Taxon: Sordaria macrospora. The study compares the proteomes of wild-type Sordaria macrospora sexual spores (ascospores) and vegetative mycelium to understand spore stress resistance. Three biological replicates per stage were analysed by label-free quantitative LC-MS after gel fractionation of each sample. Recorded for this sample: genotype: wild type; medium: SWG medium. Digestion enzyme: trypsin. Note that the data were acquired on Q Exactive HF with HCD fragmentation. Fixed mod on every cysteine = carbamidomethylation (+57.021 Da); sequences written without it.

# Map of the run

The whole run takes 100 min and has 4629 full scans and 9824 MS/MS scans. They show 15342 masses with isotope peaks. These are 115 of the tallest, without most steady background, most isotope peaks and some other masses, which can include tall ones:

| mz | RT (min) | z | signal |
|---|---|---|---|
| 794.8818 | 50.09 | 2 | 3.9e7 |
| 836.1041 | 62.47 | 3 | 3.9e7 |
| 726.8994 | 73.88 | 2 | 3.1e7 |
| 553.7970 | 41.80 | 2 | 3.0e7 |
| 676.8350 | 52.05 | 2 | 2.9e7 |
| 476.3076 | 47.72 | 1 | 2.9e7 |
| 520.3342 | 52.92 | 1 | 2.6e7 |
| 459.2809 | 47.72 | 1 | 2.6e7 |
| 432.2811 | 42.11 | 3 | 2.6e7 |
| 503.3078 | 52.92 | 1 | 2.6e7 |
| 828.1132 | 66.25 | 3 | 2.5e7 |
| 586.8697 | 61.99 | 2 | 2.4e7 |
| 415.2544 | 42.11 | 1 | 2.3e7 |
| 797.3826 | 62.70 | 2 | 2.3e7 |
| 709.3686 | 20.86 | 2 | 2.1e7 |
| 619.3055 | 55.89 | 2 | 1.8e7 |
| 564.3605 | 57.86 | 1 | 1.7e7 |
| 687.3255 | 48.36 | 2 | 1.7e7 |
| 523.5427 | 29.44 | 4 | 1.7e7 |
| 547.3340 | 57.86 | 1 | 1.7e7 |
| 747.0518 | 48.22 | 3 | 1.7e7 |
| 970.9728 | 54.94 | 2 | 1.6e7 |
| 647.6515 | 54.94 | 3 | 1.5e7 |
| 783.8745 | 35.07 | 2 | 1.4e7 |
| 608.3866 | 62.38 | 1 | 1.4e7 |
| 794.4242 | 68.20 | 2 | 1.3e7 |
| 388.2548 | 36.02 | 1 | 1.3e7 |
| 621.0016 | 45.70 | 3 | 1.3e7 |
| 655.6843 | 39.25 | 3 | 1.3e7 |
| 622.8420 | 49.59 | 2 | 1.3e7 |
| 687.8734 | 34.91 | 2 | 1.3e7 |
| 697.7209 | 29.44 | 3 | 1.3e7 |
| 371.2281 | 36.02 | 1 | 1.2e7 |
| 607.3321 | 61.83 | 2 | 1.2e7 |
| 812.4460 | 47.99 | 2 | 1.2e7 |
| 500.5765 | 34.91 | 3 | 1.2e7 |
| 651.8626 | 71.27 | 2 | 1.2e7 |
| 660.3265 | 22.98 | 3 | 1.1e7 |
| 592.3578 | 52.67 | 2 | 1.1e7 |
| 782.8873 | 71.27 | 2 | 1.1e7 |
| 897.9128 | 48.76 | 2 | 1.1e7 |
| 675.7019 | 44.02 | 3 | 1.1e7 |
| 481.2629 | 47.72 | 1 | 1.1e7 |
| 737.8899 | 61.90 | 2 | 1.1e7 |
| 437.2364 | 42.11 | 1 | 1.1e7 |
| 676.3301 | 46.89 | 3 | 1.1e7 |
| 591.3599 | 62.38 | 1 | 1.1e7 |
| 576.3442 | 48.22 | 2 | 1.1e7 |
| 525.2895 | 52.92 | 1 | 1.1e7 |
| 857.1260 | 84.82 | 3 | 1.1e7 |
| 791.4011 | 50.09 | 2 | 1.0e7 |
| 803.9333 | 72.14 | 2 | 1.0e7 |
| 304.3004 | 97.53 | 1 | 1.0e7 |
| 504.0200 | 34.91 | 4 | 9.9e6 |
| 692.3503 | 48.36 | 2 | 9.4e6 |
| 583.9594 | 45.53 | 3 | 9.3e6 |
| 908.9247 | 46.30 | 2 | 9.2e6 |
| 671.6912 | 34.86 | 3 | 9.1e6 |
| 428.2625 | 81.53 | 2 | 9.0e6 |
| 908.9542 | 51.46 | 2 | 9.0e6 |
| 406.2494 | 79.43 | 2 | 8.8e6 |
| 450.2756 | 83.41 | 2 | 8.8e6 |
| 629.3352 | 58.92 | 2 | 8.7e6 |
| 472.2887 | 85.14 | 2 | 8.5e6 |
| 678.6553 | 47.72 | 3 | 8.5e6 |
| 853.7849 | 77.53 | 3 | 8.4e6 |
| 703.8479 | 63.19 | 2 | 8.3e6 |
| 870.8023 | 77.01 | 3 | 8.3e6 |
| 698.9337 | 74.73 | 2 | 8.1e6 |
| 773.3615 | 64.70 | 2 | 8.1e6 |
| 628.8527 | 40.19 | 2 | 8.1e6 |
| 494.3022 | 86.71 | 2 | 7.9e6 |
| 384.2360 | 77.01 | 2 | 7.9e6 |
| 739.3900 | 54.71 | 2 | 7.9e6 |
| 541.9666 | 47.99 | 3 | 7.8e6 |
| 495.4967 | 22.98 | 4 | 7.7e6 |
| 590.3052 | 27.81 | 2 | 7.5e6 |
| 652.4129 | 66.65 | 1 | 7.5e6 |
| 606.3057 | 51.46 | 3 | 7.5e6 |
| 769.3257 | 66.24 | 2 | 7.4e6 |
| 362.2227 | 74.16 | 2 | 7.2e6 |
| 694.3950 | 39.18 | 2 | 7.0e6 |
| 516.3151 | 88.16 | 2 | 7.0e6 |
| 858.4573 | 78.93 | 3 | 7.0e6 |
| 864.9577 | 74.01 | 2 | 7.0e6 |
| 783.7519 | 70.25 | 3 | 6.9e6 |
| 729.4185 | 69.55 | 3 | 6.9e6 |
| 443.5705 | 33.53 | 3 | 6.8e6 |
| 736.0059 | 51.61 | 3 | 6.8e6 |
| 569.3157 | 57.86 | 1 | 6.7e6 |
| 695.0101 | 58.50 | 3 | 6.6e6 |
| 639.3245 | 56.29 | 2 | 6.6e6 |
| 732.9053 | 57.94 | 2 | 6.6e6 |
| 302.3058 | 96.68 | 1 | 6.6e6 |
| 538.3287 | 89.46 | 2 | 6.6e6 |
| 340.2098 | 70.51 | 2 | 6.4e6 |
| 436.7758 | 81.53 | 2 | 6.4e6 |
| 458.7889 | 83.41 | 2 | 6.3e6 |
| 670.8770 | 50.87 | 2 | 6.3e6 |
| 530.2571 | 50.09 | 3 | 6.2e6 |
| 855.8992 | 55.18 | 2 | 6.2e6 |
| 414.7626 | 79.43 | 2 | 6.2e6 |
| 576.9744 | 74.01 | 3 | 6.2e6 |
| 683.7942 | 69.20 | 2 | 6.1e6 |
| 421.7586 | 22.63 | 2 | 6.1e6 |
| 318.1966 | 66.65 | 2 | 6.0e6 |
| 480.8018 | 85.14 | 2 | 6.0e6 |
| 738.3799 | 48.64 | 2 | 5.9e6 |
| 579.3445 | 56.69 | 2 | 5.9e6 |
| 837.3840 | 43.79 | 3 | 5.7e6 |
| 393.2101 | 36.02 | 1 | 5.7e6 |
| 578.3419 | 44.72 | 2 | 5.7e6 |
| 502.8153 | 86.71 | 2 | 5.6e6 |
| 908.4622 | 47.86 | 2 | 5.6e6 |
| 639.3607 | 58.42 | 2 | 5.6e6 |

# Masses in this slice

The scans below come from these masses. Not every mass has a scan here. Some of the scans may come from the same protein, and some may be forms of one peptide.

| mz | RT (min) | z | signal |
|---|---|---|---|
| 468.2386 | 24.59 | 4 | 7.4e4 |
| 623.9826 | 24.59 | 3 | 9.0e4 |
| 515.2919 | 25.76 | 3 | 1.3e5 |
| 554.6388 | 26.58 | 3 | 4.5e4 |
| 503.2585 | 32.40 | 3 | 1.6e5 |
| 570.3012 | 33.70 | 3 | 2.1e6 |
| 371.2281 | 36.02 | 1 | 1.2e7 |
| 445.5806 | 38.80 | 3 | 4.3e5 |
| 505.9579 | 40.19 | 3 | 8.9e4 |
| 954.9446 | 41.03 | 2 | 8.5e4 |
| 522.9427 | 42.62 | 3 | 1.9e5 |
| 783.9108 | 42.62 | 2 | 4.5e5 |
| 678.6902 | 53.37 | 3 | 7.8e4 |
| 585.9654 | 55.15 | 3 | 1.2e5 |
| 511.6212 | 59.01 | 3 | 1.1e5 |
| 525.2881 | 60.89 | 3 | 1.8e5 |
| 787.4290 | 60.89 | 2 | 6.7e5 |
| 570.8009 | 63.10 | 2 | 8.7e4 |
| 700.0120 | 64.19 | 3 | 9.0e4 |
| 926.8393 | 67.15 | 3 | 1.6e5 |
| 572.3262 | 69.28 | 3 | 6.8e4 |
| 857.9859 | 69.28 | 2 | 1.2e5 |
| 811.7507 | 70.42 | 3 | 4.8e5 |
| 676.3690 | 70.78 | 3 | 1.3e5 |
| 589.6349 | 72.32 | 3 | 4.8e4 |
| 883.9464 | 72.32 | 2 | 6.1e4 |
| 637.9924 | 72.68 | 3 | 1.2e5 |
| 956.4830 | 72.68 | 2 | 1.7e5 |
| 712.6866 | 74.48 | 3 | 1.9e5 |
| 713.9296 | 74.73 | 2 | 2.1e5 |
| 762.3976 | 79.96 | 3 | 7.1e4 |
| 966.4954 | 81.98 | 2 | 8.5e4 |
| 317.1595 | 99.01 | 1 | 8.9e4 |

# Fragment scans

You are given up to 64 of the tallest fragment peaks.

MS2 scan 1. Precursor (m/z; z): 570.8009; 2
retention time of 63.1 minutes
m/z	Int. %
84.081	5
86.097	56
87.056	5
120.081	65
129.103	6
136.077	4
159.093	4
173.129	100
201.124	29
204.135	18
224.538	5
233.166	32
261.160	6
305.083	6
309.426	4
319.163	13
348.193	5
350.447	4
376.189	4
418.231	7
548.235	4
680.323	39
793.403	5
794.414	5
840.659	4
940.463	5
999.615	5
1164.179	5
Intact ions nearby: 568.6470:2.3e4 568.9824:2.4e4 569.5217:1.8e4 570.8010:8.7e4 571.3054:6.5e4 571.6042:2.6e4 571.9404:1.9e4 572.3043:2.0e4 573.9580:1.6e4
Fragment ions: 204.14 (y(2) +GK), 319.16 (y(3) +D), 418.23 (y(4) +V), 680.32 (y(6) +FD), 793.40 (y(7) +I), 201.12 (b(2) +SI), 348.19 (b(3) +F), 129.10 (y(1)-H2O), 173.13 (a(2)), 233.17 (int(IF-CO)), 261.16 (int(IF)), 376.19 (int(IFD)), 84.08 (immonium K-NH3), 86.10 (immonium L/I), 120.08 (immonium F)
Possible identities:
1) SIFIFDVDGK - 0.99
Source protein: Glutaminase GtaA (SMACR_06286, A0A8S8ZZ04)

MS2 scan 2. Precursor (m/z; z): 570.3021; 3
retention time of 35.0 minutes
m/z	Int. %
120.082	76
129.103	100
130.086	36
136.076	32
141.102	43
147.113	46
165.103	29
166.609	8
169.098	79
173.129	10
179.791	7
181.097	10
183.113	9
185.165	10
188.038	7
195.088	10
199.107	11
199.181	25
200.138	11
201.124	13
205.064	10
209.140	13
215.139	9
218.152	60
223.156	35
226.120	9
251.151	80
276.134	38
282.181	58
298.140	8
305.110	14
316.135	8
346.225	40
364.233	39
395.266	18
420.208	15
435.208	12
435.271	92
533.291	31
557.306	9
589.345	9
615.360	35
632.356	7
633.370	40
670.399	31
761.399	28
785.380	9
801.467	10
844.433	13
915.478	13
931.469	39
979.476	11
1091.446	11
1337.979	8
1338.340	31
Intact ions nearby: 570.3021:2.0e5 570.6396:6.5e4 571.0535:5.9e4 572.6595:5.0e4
Fragment ions: 147.11 (y(1) +K), 218.15 (y(2) +A), 420.21 (y(4) +SD), 533.29 (y(5) +L), 632.36 (y(6) +V), 761.40 (y(7) +E), 979.48 (y(9) +AM[Oxidation]), 251.15 (b(2) +HL), 364.23 (b(3) +I), 435.27 (b(4) +A), 633.37 (b(6) +PT), 801.47 (b(8) +PA), 129.10 (y(1)-H2O), 130.09 (y(1)-NH3), 200.14 (y(2)-H2O), 201.12 (y(2)-NH3), 844.43 (y(8)-CH4SO), 915.48 (y(9)-CH4SO), 346.23 (b(3)-H2O), 615.36 (b(6)-H2O), 223.16 (a(2)), 141.10 (int(AP-CO)), 169.10 (int(AP)), 181.10 (int(PT-H2O)), 199.11 (int(PT)), 282.18 (int(IAP)), 395.27 (int(LIAP))
Possible identities:
1) HLIAPTPAM[Oxidation]EVLSDAK - 0.99
Source protein: NAD-specific glutamate dehydrogenase (SMACR_01896, A0A8S8ZTD9)

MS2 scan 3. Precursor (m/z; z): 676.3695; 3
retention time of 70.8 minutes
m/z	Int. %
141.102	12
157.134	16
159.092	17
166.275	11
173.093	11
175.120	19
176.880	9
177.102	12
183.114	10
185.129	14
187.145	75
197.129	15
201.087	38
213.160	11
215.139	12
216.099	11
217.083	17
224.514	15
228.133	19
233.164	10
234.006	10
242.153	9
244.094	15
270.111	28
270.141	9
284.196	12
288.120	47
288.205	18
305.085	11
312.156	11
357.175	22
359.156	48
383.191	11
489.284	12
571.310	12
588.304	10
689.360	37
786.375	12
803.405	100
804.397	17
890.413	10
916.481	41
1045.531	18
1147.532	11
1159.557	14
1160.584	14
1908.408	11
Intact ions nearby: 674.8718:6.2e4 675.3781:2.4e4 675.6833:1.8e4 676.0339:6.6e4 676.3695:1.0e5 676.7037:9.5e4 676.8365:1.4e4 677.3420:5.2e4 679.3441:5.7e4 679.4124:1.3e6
Fragment ions: 175.12 (y(1) +R), 288.21 (y(2) +I), 588.30 (y(5) +NGE), 689.36 (y(6) +T), 803.41 (y(7) +N), 916.48 (y(8) +L), 1045.53 (y(9) +E), 1159.56 (y(10) +N), 288.12 (b(3) +ASE), 359.16 (b(4) +A), 786.38 (y(7)-NH3), 270.11 (b(3)-H2O), 157.13 (int(AI-CO)), 173.09 (int(EA-CO)), 185.13 (int(AI)), 201.09 (int(EA)), 213.16 (int(LV)), 216.10 (int(NT)), 217.08 (int(SE)), 228.13 (int(LN)), 244.09 (int(NE)), 284.20 (int(LVA))
Possible identities:
1) ASEAILVALNELNTNGEIR - 0.90
Source protein: Exportin-T (SMACR_02296, A0A8S8ZLK7)

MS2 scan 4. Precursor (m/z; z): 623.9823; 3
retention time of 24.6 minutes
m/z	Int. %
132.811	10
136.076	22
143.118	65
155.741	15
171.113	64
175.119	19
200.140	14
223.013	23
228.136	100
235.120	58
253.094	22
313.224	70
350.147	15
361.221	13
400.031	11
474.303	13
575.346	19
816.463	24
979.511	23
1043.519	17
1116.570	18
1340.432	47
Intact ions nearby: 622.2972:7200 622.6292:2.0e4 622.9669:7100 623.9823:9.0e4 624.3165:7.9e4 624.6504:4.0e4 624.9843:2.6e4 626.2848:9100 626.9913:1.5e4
Fragment ions: 175.12 (y(1) +R), 361.22 (y(3) +SV), 474.30 (y(4) +L), 575.35 (y(5) +T), 1043.52 (y(9)), 171.11 (b(2) +LG), 228.14 (b(3) +G), 816.46 (y(8)-CH4SO), 143.12 (a(2)), 200.14 (a(3)), 235.12 (int(PH)), 253.09 (int(HD)), 350.15 (int(PHD)), 136.08 (immonium Y)
Possible identities:
1) LGGIPHDHYGM[Oxidation]TTLSVR - 0.90
Source protein: NAD-specific glutamate dehydrogenase (SMACR_01896, A0A8S8ZTD9)

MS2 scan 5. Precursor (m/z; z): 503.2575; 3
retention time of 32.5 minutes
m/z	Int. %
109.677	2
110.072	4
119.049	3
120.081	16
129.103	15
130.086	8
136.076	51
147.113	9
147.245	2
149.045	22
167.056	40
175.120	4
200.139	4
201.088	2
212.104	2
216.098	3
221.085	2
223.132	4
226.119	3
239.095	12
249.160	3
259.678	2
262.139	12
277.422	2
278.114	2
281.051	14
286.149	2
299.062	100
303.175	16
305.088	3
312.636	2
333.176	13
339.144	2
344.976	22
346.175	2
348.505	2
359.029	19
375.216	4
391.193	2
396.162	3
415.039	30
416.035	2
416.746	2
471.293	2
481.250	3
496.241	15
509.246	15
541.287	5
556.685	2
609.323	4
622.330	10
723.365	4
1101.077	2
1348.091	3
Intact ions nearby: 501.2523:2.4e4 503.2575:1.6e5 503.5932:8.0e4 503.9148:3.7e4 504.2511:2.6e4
Fragment ions: 147.11 (y(1) +K), 262.14 (y(2) +D), 333.18 (y(3) +A), 496.24 (y(4) +Y), 609.32 (y(5) +I), 723.37 (y(6) +N), 339.14 (b(3) +NSH), 396.16 (b(4) +G), 509.25 (b(5) +L), 622.33 (b(6) +L), 129.10 (y(1)-H2O), 130.09 (y(1)-NH3), 481.25 (a(5)), 110.07 (immonium H), 136.08 (immonium Y)
Possible identities:
1) NSHGLLYNIYADK - 0.99
Source protein: Glutaminase GtaA (SMACR_06286, A0A8S8ZZ04)

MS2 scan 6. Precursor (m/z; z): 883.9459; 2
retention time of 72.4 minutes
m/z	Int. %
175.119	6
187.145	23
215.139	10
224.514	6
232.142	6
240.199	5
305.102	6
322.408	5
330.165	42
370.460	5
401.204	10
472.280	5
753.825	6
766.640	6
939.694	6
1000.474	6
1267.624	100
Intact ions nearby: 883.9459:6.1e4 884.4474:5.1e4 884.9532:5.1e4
Fragment ions: 175.12 (y(1) +R), 1000.47 (y(7)), 1267.62 (y(10) +PGL), 215.14 (b(2) +TL), 330.17 (b(3) +D), 401.20 (b(4) +A), 187.15 (a(2))
Possible identities:
1) TLDAVPGLWQSYFNR - 0.90
Source protein: Glutaminase GtaA (SMACR_06286, A0A8S8ZZ04)

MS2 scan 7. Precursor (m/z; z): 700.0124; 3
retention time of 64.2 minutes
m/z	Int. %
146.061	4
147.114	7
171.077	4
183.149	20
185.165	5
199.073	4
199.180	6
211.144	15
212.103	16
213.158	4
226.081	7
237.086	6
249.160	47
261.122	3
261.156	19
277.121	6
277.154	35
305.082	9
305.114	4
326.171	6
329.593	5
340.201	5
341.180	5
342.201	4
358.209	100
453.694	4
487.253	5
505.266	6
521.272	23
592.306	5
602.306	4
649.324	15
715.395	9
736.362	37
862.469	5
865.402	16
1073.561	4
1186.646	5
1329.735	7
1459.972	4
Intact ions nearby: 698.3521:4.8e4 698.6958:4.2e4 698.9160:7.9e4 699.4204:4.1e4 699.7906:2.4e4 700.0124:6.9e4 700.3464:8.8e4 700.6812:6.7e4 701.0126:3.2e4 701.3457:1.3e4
Fragment ions: 147.11 (y(1) +K), 261.16 (y(2) +N), 358.21 (y(3) +P), 521.27 (y(4) +Y), 592.31 (y(5) +A), 649.32 (y(6) +G), 736.36 (y(7) +S), 865.40 (y(8) +E), 277.15 (b(2) +YL), 505.27 (b(4) +LD), 715.40 (b(6) +PL), 862.47 (b(7) +F), 341.18 (y(3)-NH3), 487.25 (b(4)-H2O), 249.16 (a(2)), 183.15 (int(PL-CO)), 211.14 (int(PL)), 212.10 (int(PN)), 261.12 (int(YP)), 326.17 (int(LDP)), 342.20 (int(LLD))
Possible identities:
1) YLLDPLFENQESGAYPNK - 0.99
Source protein: Glutaminase GtaA (SMACR_06286, A0A8S8ZZ04)

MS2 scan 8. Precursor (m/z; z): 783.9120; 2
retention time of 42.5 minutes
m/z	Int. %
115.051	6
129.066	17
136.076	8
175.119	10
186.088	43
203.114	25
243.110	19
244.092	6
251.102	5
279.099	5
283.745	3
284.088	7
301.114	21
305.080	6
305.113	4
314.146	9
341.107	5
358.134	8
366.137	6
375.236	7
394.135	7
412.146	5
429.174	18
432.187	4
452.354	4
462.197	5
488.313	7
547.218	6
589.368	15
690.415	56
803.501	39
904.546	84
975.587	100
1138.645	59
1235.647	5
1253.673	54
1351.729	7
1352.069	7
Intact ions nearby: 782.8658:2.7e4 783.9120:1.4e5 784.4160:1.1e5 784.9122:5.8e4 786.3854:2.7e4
Fragment ions: 175.12 (y(1) +R), 375.24 (y(3) +TV), 589.37 (y(5) +TL), 690.42 (y(6) +T), 803.50 (y(7) +I), 904.55 (y(8) +T), 975.59 (y(9) +A), 1138.65 (y(10) +Y), 1253.67 (y(11) +D), 129.07 (b(2) +AG), 186.09 (b(3) +G), 314.15 (b(4) +Q), 429.17 (b(5) +D), 412.15 (b(5)-NH3), 115.05 (int(GG)), 243.11 (int(GGQ)), 244.09 (int(QD)), 251.10 (int(DY-CO)), 279.10 (int(DY)), 301.11 (int(GQD)), 358.13 (int(GGQD)), 136.08 (immonium Y)
Possible identities:
1) AGGQDYATITTLTVR - 0.99
Source protein: Glutaminase GtaA (SMACR_06286, A0A8S8ZZ04)

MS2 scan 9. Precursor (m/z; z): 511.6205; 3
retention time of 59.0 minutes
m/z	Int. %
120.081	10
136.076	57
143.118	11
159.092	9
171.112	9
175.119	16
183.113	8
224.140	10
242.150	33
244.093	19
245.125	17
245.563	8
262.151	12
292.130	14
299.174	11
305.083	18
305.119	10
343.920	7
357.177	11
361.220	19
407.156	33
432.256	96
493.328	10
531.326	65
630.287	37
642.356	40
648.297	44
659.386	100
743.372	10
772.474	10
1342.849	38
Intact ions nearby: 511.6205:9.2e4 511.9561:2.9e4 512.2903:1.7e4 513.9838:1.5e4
Fragment ions: 175.12 (y(1) +R), 262.15 (y(2) +S), 361.22 (y(3) +V), 432.26 (y(4) +A), 531.33 (y(5) +V), 659.39 (y(6) +Q), 772.47 (y(7) +I), 242.15 (b(2) +QI), 648.30 (b(5) +YQD), 245.13 (y(2)-NH3), 642.36 (y(6)-NH3), 224.14 (b(2)-H2O), 630.29 (b(5)-H2O), 743.37 (b(6)-H2O), 143.12 (int(VA-CO)), 171.11 (int(VA)), 244.09 (int(QD)), 292.13 (int(YQ)), 299.17 (int(QVA)), 357.18 (int(QDI)), 407.16 (int(YQD)), 136.08 (immonium Y)
Possible identities:
1) QIYQDIIQVAVSR - 0.99
Source protein: NAD-specific glutamate dehydrogenase (SMACR_01896, A0A8S8ZTD9)

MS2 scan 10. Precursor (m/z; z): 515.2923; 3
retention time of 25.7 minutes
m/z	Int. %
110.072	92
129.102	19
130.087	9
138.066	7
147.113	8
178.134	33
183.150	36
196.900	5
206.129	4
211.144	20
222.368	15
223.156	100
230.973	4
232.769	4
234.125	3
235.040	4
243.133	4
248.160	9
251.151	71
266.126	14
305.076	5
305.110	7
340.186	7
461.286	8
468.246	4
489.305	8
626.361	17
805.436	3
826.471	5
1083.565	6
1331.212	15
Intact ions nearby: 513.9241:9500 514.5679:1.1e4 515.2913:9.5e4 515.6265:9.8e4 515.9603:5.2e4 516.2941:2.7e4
Fragment ions: 147.11 (y(1) +K), 248.16 (y(2) +T), 489.31 (y(4) +QI), 626.36 (y(5) +H), 826.47 (y(7) +SI), 1083.57 (y(9) +EQ), 251.15 (b(2) +HL), 461.29 (b(4) +PL), 129.10 (y(1)-H2O), 130.09 (y(1)-NH3), 223.16 (a(2)), 183.15 (int(LP-CO)), 211.14 (int(LP)), 243.13 (int(LE)), 266.13 (int(HQ)), 340.19 (int(PLE)), 468.25 (int(PLEQ)), 110.07 (immonium H)
Possible identities:
1) HLPLEQSIHQITK - 0.99
Source protein: NAD-specific glutamate dehydrogenase (SMACR_01896, A0A8S8ZTD9)

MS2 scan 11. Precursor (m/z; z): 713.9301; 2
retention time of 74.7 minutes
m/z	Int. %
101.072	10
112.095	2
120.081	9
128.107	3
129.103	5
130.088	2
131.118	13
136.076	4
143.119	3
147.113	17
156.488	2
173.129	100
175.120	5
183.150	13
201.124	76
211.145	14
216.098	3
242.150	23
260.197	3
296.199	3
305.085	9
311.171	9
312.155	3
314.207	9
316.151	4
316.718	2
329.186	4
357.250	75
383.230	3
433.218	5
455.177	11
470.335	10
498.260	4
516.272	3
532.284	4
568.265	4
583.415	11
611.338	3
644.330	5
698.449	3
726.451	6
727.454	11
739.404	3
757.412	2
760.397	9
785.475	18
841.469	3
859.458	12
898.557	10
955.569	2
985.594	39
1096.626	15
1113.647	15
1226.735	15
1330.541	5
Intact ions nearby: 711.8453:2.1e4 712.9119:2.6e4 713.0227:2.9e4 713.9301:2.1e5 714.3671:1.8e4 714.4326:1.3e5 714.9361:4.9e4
Fragment ions: 147.11 (y(1) +K), 260.20 (y(2) +I), 357.25 (y(3) +P), 470.34 (y(4) +L), 583.42 (y(5) +L), 698.45 (y(6) +D), 785.48 (y(7) +S), 898.56 (y(8) +I), 985.59 (y(9) +S), 1113.65 (y(10) +Q), 1226.74 (y(11) +I), 201.12 (b(2) +TV), 314.21 (b(3) +I), 129.10 (y(1)-H2O), 130.09 (y(1)-NH3), 1096.63 (y(10)-NH3), 296.20 (b(3)-H2O), 173.13 (a(2)), 183.15 (int(LP-CO)), 211.15 (int(LP)), 216.10 (int(QS)), 242.15 (int(IQ)), 316.15 (int(ISD)), 101.07 (immonium Q)
Possible identities:
1) TVIQSISDLLPIK - 0.99
Source protein: Exportin-T (SMACR_02296, A0A8S8ZLK7)

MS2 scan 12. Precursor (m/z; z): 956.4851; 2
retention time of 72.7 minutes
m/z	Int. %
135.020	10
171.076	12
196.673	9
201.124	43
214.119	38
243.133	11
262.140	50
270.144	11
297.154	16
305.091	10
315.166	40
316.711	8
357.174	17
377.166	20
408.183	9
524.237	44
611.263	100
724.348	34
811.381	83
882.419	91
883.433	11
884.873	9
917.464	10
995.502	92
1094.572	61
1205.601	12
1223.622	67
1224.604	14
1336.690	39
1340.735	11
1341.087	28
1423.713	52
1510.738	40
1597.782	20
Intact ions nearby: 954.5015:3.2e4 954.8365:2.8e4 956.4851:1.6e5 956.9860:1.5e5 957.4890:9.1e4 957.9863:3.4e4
Fragment ions: 262.14 (y(2) +DK), 377.17 (y(3) +D), 524.24 (y(4) +F), 611.26 (y(5) +S), 724.35 (y(6) +L), 811.38 (y(7) +S), 882.42 (y(8) +A), 995.50 (y(9) +L), 1094.57 (y(10) +V), 1223.62 (y(11) +E), 1336.69 (y(12) +L), 1423.71 (y(13) +S), 1510.74 (y(14) +S), 1597.78 (y(15) +S), 214.12 (b(3) +GGV), 315.17 (b(4) +T), 917.46 (b(10)), 1205.60 (y(11)-H2O), 297.15 (b(4)-H2O), 201.12 (int(VT)), 243.13 (int(LE))
Possible identities:
1) GGVTSSSLEVLASLSFDDK - 0.99
Source protein: NAD-specific glutamate dehydrogenase (SMACR_01896, A0A8S8ZTD9)

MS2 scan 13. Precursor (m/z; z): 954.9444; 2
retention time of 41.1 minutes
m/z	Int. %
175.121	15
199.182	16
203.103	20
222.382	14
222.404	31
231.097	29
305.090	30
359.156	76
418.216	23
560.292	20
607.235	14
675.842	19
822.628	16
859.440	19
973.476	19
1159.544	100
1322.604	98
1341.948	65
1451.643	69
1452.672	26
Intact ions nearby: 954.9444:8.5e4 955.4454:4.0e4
Fragment ions: 175.12 (y(1) +R), 418.22 (y(3) +WG), 560.29 (y(5) +AA), 859.44 (y(8) +GEI), 973.48 (y(9) +N), 1159.54 (y(11) +GE), 1322.60 (y(12) +Y), 1451.64 (y(13) +E), 231.10 (b(2) +TE), 359.16 (b(3) +Q), 203.10 (a(2))
Possible identities:
1) TEQVEYGENGEIAAWGR - 0.99
Source protein: Glutaminase GtaA (SMACR_06286, A0A8S8ZZ04)

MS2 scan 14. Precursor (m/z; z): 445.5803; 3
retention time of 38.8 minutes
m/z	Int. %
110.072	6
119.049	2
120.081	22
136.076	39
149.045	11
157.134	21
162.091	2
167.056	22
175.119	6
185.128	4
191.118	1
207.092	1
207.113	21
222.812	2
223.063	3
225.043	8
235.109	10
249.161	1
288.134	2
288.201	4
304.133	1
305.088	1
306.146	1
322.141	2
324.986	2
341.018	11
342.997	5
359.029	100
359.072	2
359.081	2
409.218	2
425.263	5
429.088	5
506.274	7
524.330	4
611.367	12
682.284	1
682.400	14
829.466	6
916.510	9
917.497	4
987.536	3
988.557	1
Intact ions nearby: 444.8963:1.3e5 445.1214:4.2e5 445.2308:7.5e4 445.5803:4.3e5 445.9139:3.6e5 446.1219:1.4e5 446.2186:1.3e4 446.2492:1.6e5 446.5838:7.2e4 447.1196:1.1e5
Fragment ions: 175.12 (y(1) +R), 288.20 (y(2) +L), 425.26 (y(3) +H), 524.33 (y(4) +V), 611.37 (y(5) +S), 682.40 (y(6) +A), 829.47 (y(7) +F), 916.51 (y(8) +S), 987.54 (y(9) +A), 185.13 (b(2) +AL), 157.13 (a(2)), 207.11 (int(YA-CO)), 235.11 (int(YA)), 288.13 (int(ASF-H2O)), 306.15 (int(ASF)), 322.14 (int(YAS)), 110.07 (immonium H), 120.08 (immonium F), 136.08 (immonium Y)
Possible identities:
1) ALYASFASVHLR - 0.99
Source protein: NAD-specific glutamate dehydrogenase (SMACR_01896, A0A8S8ZTD9)

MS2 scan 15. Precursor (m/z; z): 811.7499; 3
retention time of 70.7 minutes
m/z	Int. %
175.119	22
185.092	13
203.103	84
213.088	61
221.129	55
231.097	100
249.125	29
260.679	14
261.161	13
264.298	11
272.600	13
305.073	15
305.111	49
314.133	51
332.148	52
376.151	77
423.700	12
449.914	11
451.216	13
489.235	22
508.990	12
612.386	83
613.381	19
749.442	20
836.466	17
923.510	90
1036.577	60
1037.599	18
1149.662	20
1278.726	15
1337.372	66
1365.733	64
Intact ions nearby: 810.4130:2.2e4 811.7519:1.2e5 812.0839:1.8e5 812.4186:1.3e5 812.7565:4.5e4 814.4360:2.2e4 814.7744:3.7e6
Fragment ions: 175.12 (y(1) +R), 612.39 (y(5)), 749.44 (y(6) +H), 836.47 (y(7) +S), 923.51 (y(8) +S), 1036.58 (y(9) +I), 1149.66 (y(10) +I), 1278.73 (y(11) +E), 1365.73 (y(12) +S), 231.10 (b(2) +TE), 332.15 (b(3) +T), 213.09 (b(2)-H2O), 314.13 (b(3)-H2O), 203.10 (a(2)), 221.13 (int(TF-CO)), 249.13 (int(TF)), 376.15 (int(PDY)), 489.24 (int(PDYI))
Possible identities:
1) TETFTPDYISEIISSHPQLVR - 0.99
Source protein: NAD-specific glutamate dehydrogenase (SMACR_01896, A0A8S8ZTD9)

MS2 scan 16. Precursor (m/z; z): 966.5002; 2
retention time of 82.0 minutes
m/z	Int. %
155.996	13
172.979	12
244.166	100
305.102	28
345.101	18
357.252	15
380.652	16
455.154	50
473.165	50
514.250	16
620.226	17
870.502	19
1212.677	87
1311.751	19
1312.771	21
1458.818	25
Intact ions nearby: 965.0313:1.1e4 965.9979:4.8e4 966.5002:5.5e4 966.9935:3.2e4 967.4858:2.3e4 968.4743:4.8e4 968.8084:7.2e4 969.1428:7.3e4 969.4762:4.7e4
Fragment ions: 244.17 (y(2) +PK), 357.25 (y(3) +I), 870.50 (y(8)), 1212.68 (y(11) +TIQ), 1311.75 (y(12) +V), 1458.82 (y(13) +F), 345.10 (b(4)), 473.17 (b(6) +GA), 620.23 (b(7) +F), 455.15 (b(6)-H2O)
Possible identities:
1) DGGDGAFVTIQGVIDEIPK selected as M+1 - 0.90
Source protein: Protein SSH4 (SMACR_08383, A0A8S8ZRV3)

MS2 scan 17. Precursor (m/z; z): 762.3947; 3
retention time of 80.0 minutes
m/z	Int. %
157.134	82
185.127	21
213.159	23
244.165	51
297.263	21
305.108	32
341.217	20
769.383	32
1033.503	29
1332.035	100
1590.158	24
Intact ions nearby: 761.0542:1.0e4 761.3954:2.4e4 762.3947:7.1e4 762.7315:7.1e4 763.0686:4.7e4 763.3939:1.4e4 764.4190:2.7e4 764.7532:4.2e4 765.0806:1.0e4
Fragment ions: 244.17 (y(2) +PK), 769.38 (y(6)), 1033.50 (y(8) +YT), 185.13 (b(2) +AI), 157.13 (a(2))
Possible identities:
1) AILEGDIDQALLYTSQFYPK - 0.60
Source protein: Protein SSH4 (SMACR_08383, A0A8S8ZRV3), if the peptide is right

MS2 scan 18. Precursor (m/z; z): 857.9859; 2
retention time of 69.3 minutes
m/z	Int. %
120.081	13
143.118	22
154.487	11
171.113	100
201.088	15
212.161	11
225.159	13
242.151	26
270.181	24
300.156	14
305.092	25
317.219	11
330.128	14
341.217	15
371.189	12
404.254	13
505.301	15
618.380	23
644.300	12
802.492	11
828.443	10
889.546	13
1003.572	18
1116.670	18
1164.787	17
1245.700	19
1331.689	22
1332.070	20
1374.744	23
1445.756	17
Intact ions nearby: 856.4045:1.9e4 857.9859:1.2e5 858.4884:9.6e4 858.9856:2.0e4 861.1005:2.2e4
Fragment ions: 317.22 (y(3) +LGK), 404.25 (y(4) +S), 505.30 (y(5) +T), 618.38 (y(6) +L), 802.49 (y(8) +AI), 889.55 (y(9) +S), 1003.57 (y(10) +N), 1116.67 (y(11) +L), 1245.70 (y(12) +E), 1374.74 (y(13) +E), 171.11 (b(2) +VA), 270.18 (b(3) +V), 341.22 (b(4) +A), 143.12 (a(2)), 201.09 (int(AE)), 242.15 (int(AVA)), 300.16 (int(VAE)), 330.13 (int(AEE))
Possible identities:
1) VAVAEELNSAILTSLGK - 0.99
Source protein: Protein SSH4 (SMACR_08383, A0A8S8ZRV3)

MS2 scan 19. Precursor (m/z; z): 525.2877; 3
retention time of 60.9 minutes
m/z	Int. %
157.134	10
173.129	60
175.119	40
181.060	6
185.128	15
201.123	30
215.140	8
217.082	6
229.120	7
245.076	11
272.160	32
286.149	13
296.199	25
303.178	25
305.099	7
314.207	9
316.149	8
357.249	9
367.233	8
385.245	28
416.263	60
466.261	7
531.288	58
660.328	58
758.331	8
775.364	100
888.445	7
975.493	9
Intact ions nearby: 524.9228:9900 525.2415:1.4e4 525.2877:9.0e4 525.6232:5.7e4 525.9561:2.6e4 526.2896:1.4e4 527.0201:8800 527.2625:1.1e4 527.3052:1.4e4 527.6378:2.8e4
Fragment ions: 175.12 (y(1) +R), 303.18 (y(2) +Q), 416.26 (y(3) +L), 531.29 (y(4) +D), 660.33 (y(5) +E), 775.36 (y(6) +D), 888.45 (y(7) +L), 201.12 (b(2) +LS), 314.21 (b(3) +L), 385.25 (b(4) +A), 286.15 (y(2)-NH3), 758.33 (y(6)-NH3), 296.20 (b(3)-H2O), 367.23 (b(4)-H2O), 173.13 (a(2)), 357.25 (a(4)), 157.13 (int(LA-CO)), 185.13 (int(LA)), 215.14 (int(IT)), 217.08 (int(DE-CO)), 229.12 (int(LD)), 245.08 (int(DE)), 272.16 (int(SLA)), 316.15 (int(SLD))
Possible identities:
1) LSLAITSLDEDLQR - 0.99
Source protein: NAD-specific glutamate dehydrogenase (SMACR_01896, A0A8S8ZTD9)

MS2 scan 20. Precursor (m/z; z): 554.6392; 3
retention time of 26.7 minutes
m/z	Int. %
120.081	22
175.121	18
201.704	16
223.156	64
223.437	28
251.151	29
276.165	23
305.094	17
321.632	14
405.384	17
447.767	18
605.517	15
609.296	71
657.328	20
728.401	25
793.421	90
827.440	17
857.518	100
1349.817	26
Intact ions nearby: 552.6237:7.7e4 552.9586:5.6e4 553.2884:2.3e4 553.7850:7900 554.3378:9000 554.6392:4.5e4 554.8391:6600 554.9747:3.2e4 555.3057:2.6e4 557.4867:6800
Fragment ions: 276.17 (y(2) +TR), 609.30 (y(5) +GFE), 793.42 (y(7) +AI), 657.33 (b(5)), 120.08 (immonium F)
Possible identities:
1) KREENVIAIGFETR - 0.90
Source protein: Protein SSH4 (SMACR_08383, A0A8S8ZRV3)

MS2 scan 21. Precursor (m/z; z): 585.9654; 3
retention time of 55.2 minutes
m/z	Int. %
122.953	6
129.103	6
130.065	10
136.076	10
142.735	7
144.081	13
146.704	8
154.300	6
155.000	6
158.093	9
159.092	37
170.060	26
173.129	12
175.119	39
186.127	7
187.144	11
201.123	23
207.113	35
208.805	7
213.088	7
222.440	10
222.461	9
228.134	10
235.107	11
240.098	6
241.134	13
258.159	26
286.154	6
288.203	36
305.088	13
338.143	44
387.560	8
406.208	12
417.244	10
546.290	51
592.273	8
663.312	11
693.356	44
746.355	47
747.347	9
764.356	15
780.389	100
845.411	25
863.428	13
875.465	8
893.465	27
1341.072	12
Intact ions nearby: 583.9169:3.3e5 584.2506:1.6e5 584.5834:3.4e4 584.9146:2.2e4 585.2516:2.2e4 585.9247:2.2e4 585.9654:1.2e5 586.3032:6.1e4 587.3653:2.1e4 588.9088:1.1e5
Fragment ions: 175.12 (y(1) +R), 288.20 (y(2) +L), 417.24 (y(3) +E), 546.29 (y(4) +E), 693.36 (y(5) +F), 780.39 (y(6) +S), 893.47 (y(7) +L), 338.14 (b(3) +AEH), 663.31 (b(6) +PDL), 764.36 (b(7) +T), 863.43 (b(8) +V), 158.09 (y(1)-NH3), 875.47 (y(7)-H2O), 746.36 (b(7)-H2O), 845.41 (b(8)-H2O), 173.13 (int(TV-CO)), 201.12 (int(TV)), 207.11 (int(SF-CO)), 213.09 (int(PD)), 235.11 (int(SF))
Possible identities:
1) AEHPDLTVLSFEELR - 0.90
Source protein: AMP-dependent synthetase/ligase domain-containing protein (SMACR_06345, A0A8S8ZZZ0)

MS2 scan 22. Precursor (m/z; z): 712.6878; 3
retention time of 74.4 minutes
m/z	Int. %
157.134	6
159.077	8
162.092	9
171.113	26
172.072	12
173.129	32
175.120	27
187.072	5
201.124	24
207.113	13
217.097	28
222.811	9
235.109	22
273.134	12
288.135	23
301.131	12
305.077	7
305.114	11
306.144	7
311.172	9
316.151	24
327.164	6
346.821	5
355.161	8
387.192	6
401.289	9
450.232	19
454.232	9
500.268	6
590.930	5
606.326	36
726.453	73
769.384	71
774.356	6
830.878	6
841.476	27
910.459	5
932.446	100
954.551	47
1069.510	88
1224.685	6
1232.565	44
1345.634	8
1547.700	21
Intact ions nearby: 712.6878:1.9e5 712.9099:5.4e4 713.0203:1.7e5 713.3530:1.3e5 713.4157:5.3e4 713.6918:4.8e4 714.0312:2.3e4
Fragment ions: 175.12 (y(1) +R), 450.23 (y(4) +TSS), 606.33 (y(6) +GV), 769.38 (y(7) +Y), 932.45 (y(8) +Y), 1069.51 (y(9) +H), 1232.57 (y(10) +Y), 1345.63 (y(11) +L), 1547.70 (y(13) +SD), 774.36 (y(13)^2+), 171.11 (b(2) +GI), 159.08 (int(SA)), 173.13 (int(LS-CO)), 201.12 (int(LS)), 207.11 (int(FS-CO)), 217.10 (int(FS-H2O)), 235.11 (int(FS)), 273.13 (int(YH-CO)), 288.14 (int(FSA-H2O)), 301.13 (int(YH)), 306.14 (int(FSA)), 316.15 (int(LSD))
Possible identities:
1) GIFSALSDLYHYYGVTSSR - 0.99
Source protein: NAD-specific glutamate dehydrogenase (SMACR_01896, A0A8S8ZTD9)

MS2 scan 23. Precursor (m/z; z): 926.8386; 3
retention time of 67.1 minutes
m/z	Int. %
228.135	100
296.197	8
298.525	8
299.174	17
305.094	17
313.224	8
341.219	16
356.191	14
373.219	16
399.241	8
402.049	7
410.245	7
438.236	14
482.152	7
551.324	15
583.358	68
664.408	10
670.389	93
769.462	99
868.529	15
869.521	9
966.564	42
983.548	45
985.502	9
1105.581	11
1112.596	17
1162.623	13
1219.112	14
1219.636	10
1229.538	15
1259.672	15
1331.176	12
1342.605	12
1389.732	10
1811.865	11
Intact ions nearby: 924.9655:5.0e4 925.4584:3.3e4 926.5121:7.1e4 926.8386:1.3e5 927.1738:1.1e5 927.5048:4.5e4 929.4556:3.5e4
Fragment ions: 373.22 (y(3) +PTR), 583.36 (y(5) +PL), 670.39 (y(6) +S), 769.46 (y(7) +V), 868.53 (y(8) +V), 983.55 (y(9) +D), 1112.60 (y(10) +E), 1259.67 (y(11) +F), 1105.58 (y(20)^2+), 228.14 (b(3) +GVA), 341.22 (b(4) +L), 356.19 (y(3)-NH3), 438.24 (b(5)-NH3), 551.32 (b(6)-NH3), 664.41 (b(7)-NH3), 313.22 (a(4)), 299.17 (int(ALN))
Possible identities:
1) GVALNLIERPPASAEFEDVVSPLPTR selected as M+1 - 0.85
2) GVALN[Deamidated]LIERPPASAEFEDVVSPLPTR - 0.05
A deamidated peptide is hard to tell from a heavier isotope of the unmodified one.
Source protein: Protein SSH4 (SMACR_08383, A0A8S8ZRV3)

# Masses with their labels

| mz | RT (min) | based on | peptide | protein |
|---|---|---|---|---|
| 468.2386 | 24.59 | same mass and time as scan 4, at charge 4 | LGGIPHDHYGM[Oxidation]TTLSVR | NAD-specific glutamate dehydrogenase (A0A8S8ZTD9) |
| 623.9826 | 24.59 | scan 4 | LGGIPHDHYGM[Oxidation]TTLSVR | NAD-specific glutamate dehydrogenase (A0A8S8ZTD9) |
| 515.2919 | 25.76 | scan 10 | HLPLEQSIHQITK | NAD-specific glutamate dehydrogenase (A0A8S8ZTD9) |
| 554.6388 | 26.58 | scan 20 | KREENVIAIGFETR | Protein SSH4 (A0A8S8ZRV3) |
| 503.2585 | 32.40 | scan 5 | NSHGLLYNIYADK | Glutaminase GtaA (A0A8S8ZZ04) |
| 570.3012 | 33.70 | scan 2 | HLIAPTPAM[Oxidation]EVLSDAK | NAD-specific glutamate dehydrogenase (A0A8S8ZTD9) |
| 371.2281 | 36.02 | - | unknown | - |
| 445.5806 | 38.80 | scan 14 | ALYASFASVHLR | NAD-specific glutamate dehydrogenase (A0A8S8ZTD9) |
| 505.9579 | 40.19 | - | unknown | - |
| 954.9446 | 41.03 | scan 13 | TEQVEYGENGEIAAWGR | Glutaminase GtaA (A0A8S8ZZ04) |
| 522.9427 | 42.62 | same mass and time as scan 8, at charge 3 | AGGQDYATITTLTVR | Glutaminase GtaA (A0A8S8ZZ04) |
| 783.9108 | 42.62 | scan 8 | AGGQDYATITTLTVR | Glutaminase GtaA (A0A8S8ZZ04) |
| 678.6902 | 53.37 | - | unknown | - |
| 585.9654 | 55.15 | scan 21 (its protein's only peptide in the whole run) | AEHPDLTVLSFEELR | AMP-dependent synthetase/ligase domain-containing protein (A0A8S8ZZZ0) (rests on one peptide) |
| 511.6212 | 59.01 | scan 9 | QIYQDIIQVAVSR | NAD-specific glutamate dehydrogenase (A0A8S8ZTD9) |
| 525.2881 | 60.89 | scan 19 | LSLAITSLDEDLQR | NAD-specific glutamate dehydrogenase (A0A8S8ZTD9) |
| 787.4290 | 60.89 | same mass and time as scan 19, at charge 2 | LSLAITSLDEDLQR | NAD-specific glutamate dehydrogenase (A0A8S8ZTD9) |
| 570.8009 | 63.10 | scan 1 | SIFIFDVDGK | Glutaminase GtaA (A0A8S8ZZ04) |
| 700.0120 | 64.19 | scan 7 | YLLDPLFENQESGAYPNK | Glutaminase GtaA (A0A8S8ZZ04) |
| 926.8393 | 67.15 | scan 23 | GVALNLIERPPASAEFEDVVSPLPTR selected as M+1 | Protein SSH4 (A0A8S8ZRV3) |
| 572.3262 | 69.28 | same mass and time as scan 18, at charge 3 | VAVAEELNSAILTSLGK | Protein SSH4 (A0A8S8ZRV3) |
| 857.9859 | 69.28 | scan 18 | VAVAEELNSAILTSLGK | Protein SSH4 (A0A8S8ZRV3) |
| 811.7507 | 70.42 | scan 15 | TETFTPDYISEIISSHPQLVR | NAD-specific glutamate dehydrogenase (A0A8S8ZTD9) |
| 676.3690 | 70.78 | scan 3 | ASEAILVALNELNTNGEIR | Exportin-T (A0A8S8ZLK7) |
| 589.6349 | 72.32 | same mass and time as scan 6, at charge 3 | TLDAVPGLWQSYFNR | Glutaminase GtaA (A0A8S8ZZ04) |
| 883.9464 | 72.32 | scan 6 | TLDAVPGLWQSYFNR | Glutaminase GtaA (A0A8S8ZZ04) |
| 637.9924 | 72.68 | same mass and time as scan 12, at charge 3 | GGVTSSSLEVLASLSFDDK | NAD-specific glutamate dehydrogenase (A0A8S8ZTD9) |
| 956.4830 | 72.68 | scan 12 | GGVTSSSLEVLASLSFDDK | NAD-specific glutamate dehydrogenase (A0A8S8ZTD9) |
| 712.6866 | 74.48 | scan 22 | GIFSALSDLYHYYGVTSSR | NAD-specific glutamate dehydrogenase (A0A8S8ZTD9) |
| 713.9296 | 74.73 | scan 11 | TVIQSISDLLPIK | Exportin-T (A0A8S8ZLK7) |
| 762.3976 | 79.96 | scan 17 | AILEGDIDQALLYTSQFYPK (uncertain) | Protein SSH4 (A0A8S8ZRV3), if the peptide is right |
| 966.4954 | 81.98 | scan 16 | DGGDGAFVTIQGVIDEIPK selected as M+1 | Protein SSH4 (A0A8S8ZRV3) |
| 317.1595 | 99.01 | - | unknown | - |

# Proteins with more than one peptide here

- Scans 1, 5, 6, 7, 8 and 13: 6 peptides of Glutaminase GtaA (SMACR_06286, A0A8S8ZZ04). These scans cover residues 104-113, 190-206, 291-305, 339-353, 404-421 and 566-578 of its 687 residues.
- Scans 2, 4, 9, 10, 12, 14, 15, 19 and 22: 9 peptides of NAD-specific glutamate dehydrogenase (SMACR_01896, A0A8S8ZTD9). These scans cover residues 281-293, 322-340, 367-379, 454-486, 494-509, 724-740, 924-942 and 1000-1013 of its 1092 residues.
- Scans 3 and 11: 2 peptides of Exportin-T (SMACR_02296, A0A8S8ZLK7). These scans cover residues 597-609 and 731-749 of its 1026 residues.
- Scans 16, 18, 20 and 23: 4 peptides of Protein SSH4 (SMACR_08383, A0A8S8ZRV3). These scans cover residues 188-213, 270-283, 663-679 and 702-720 of its 724 residues. Scan 17 may belong here too.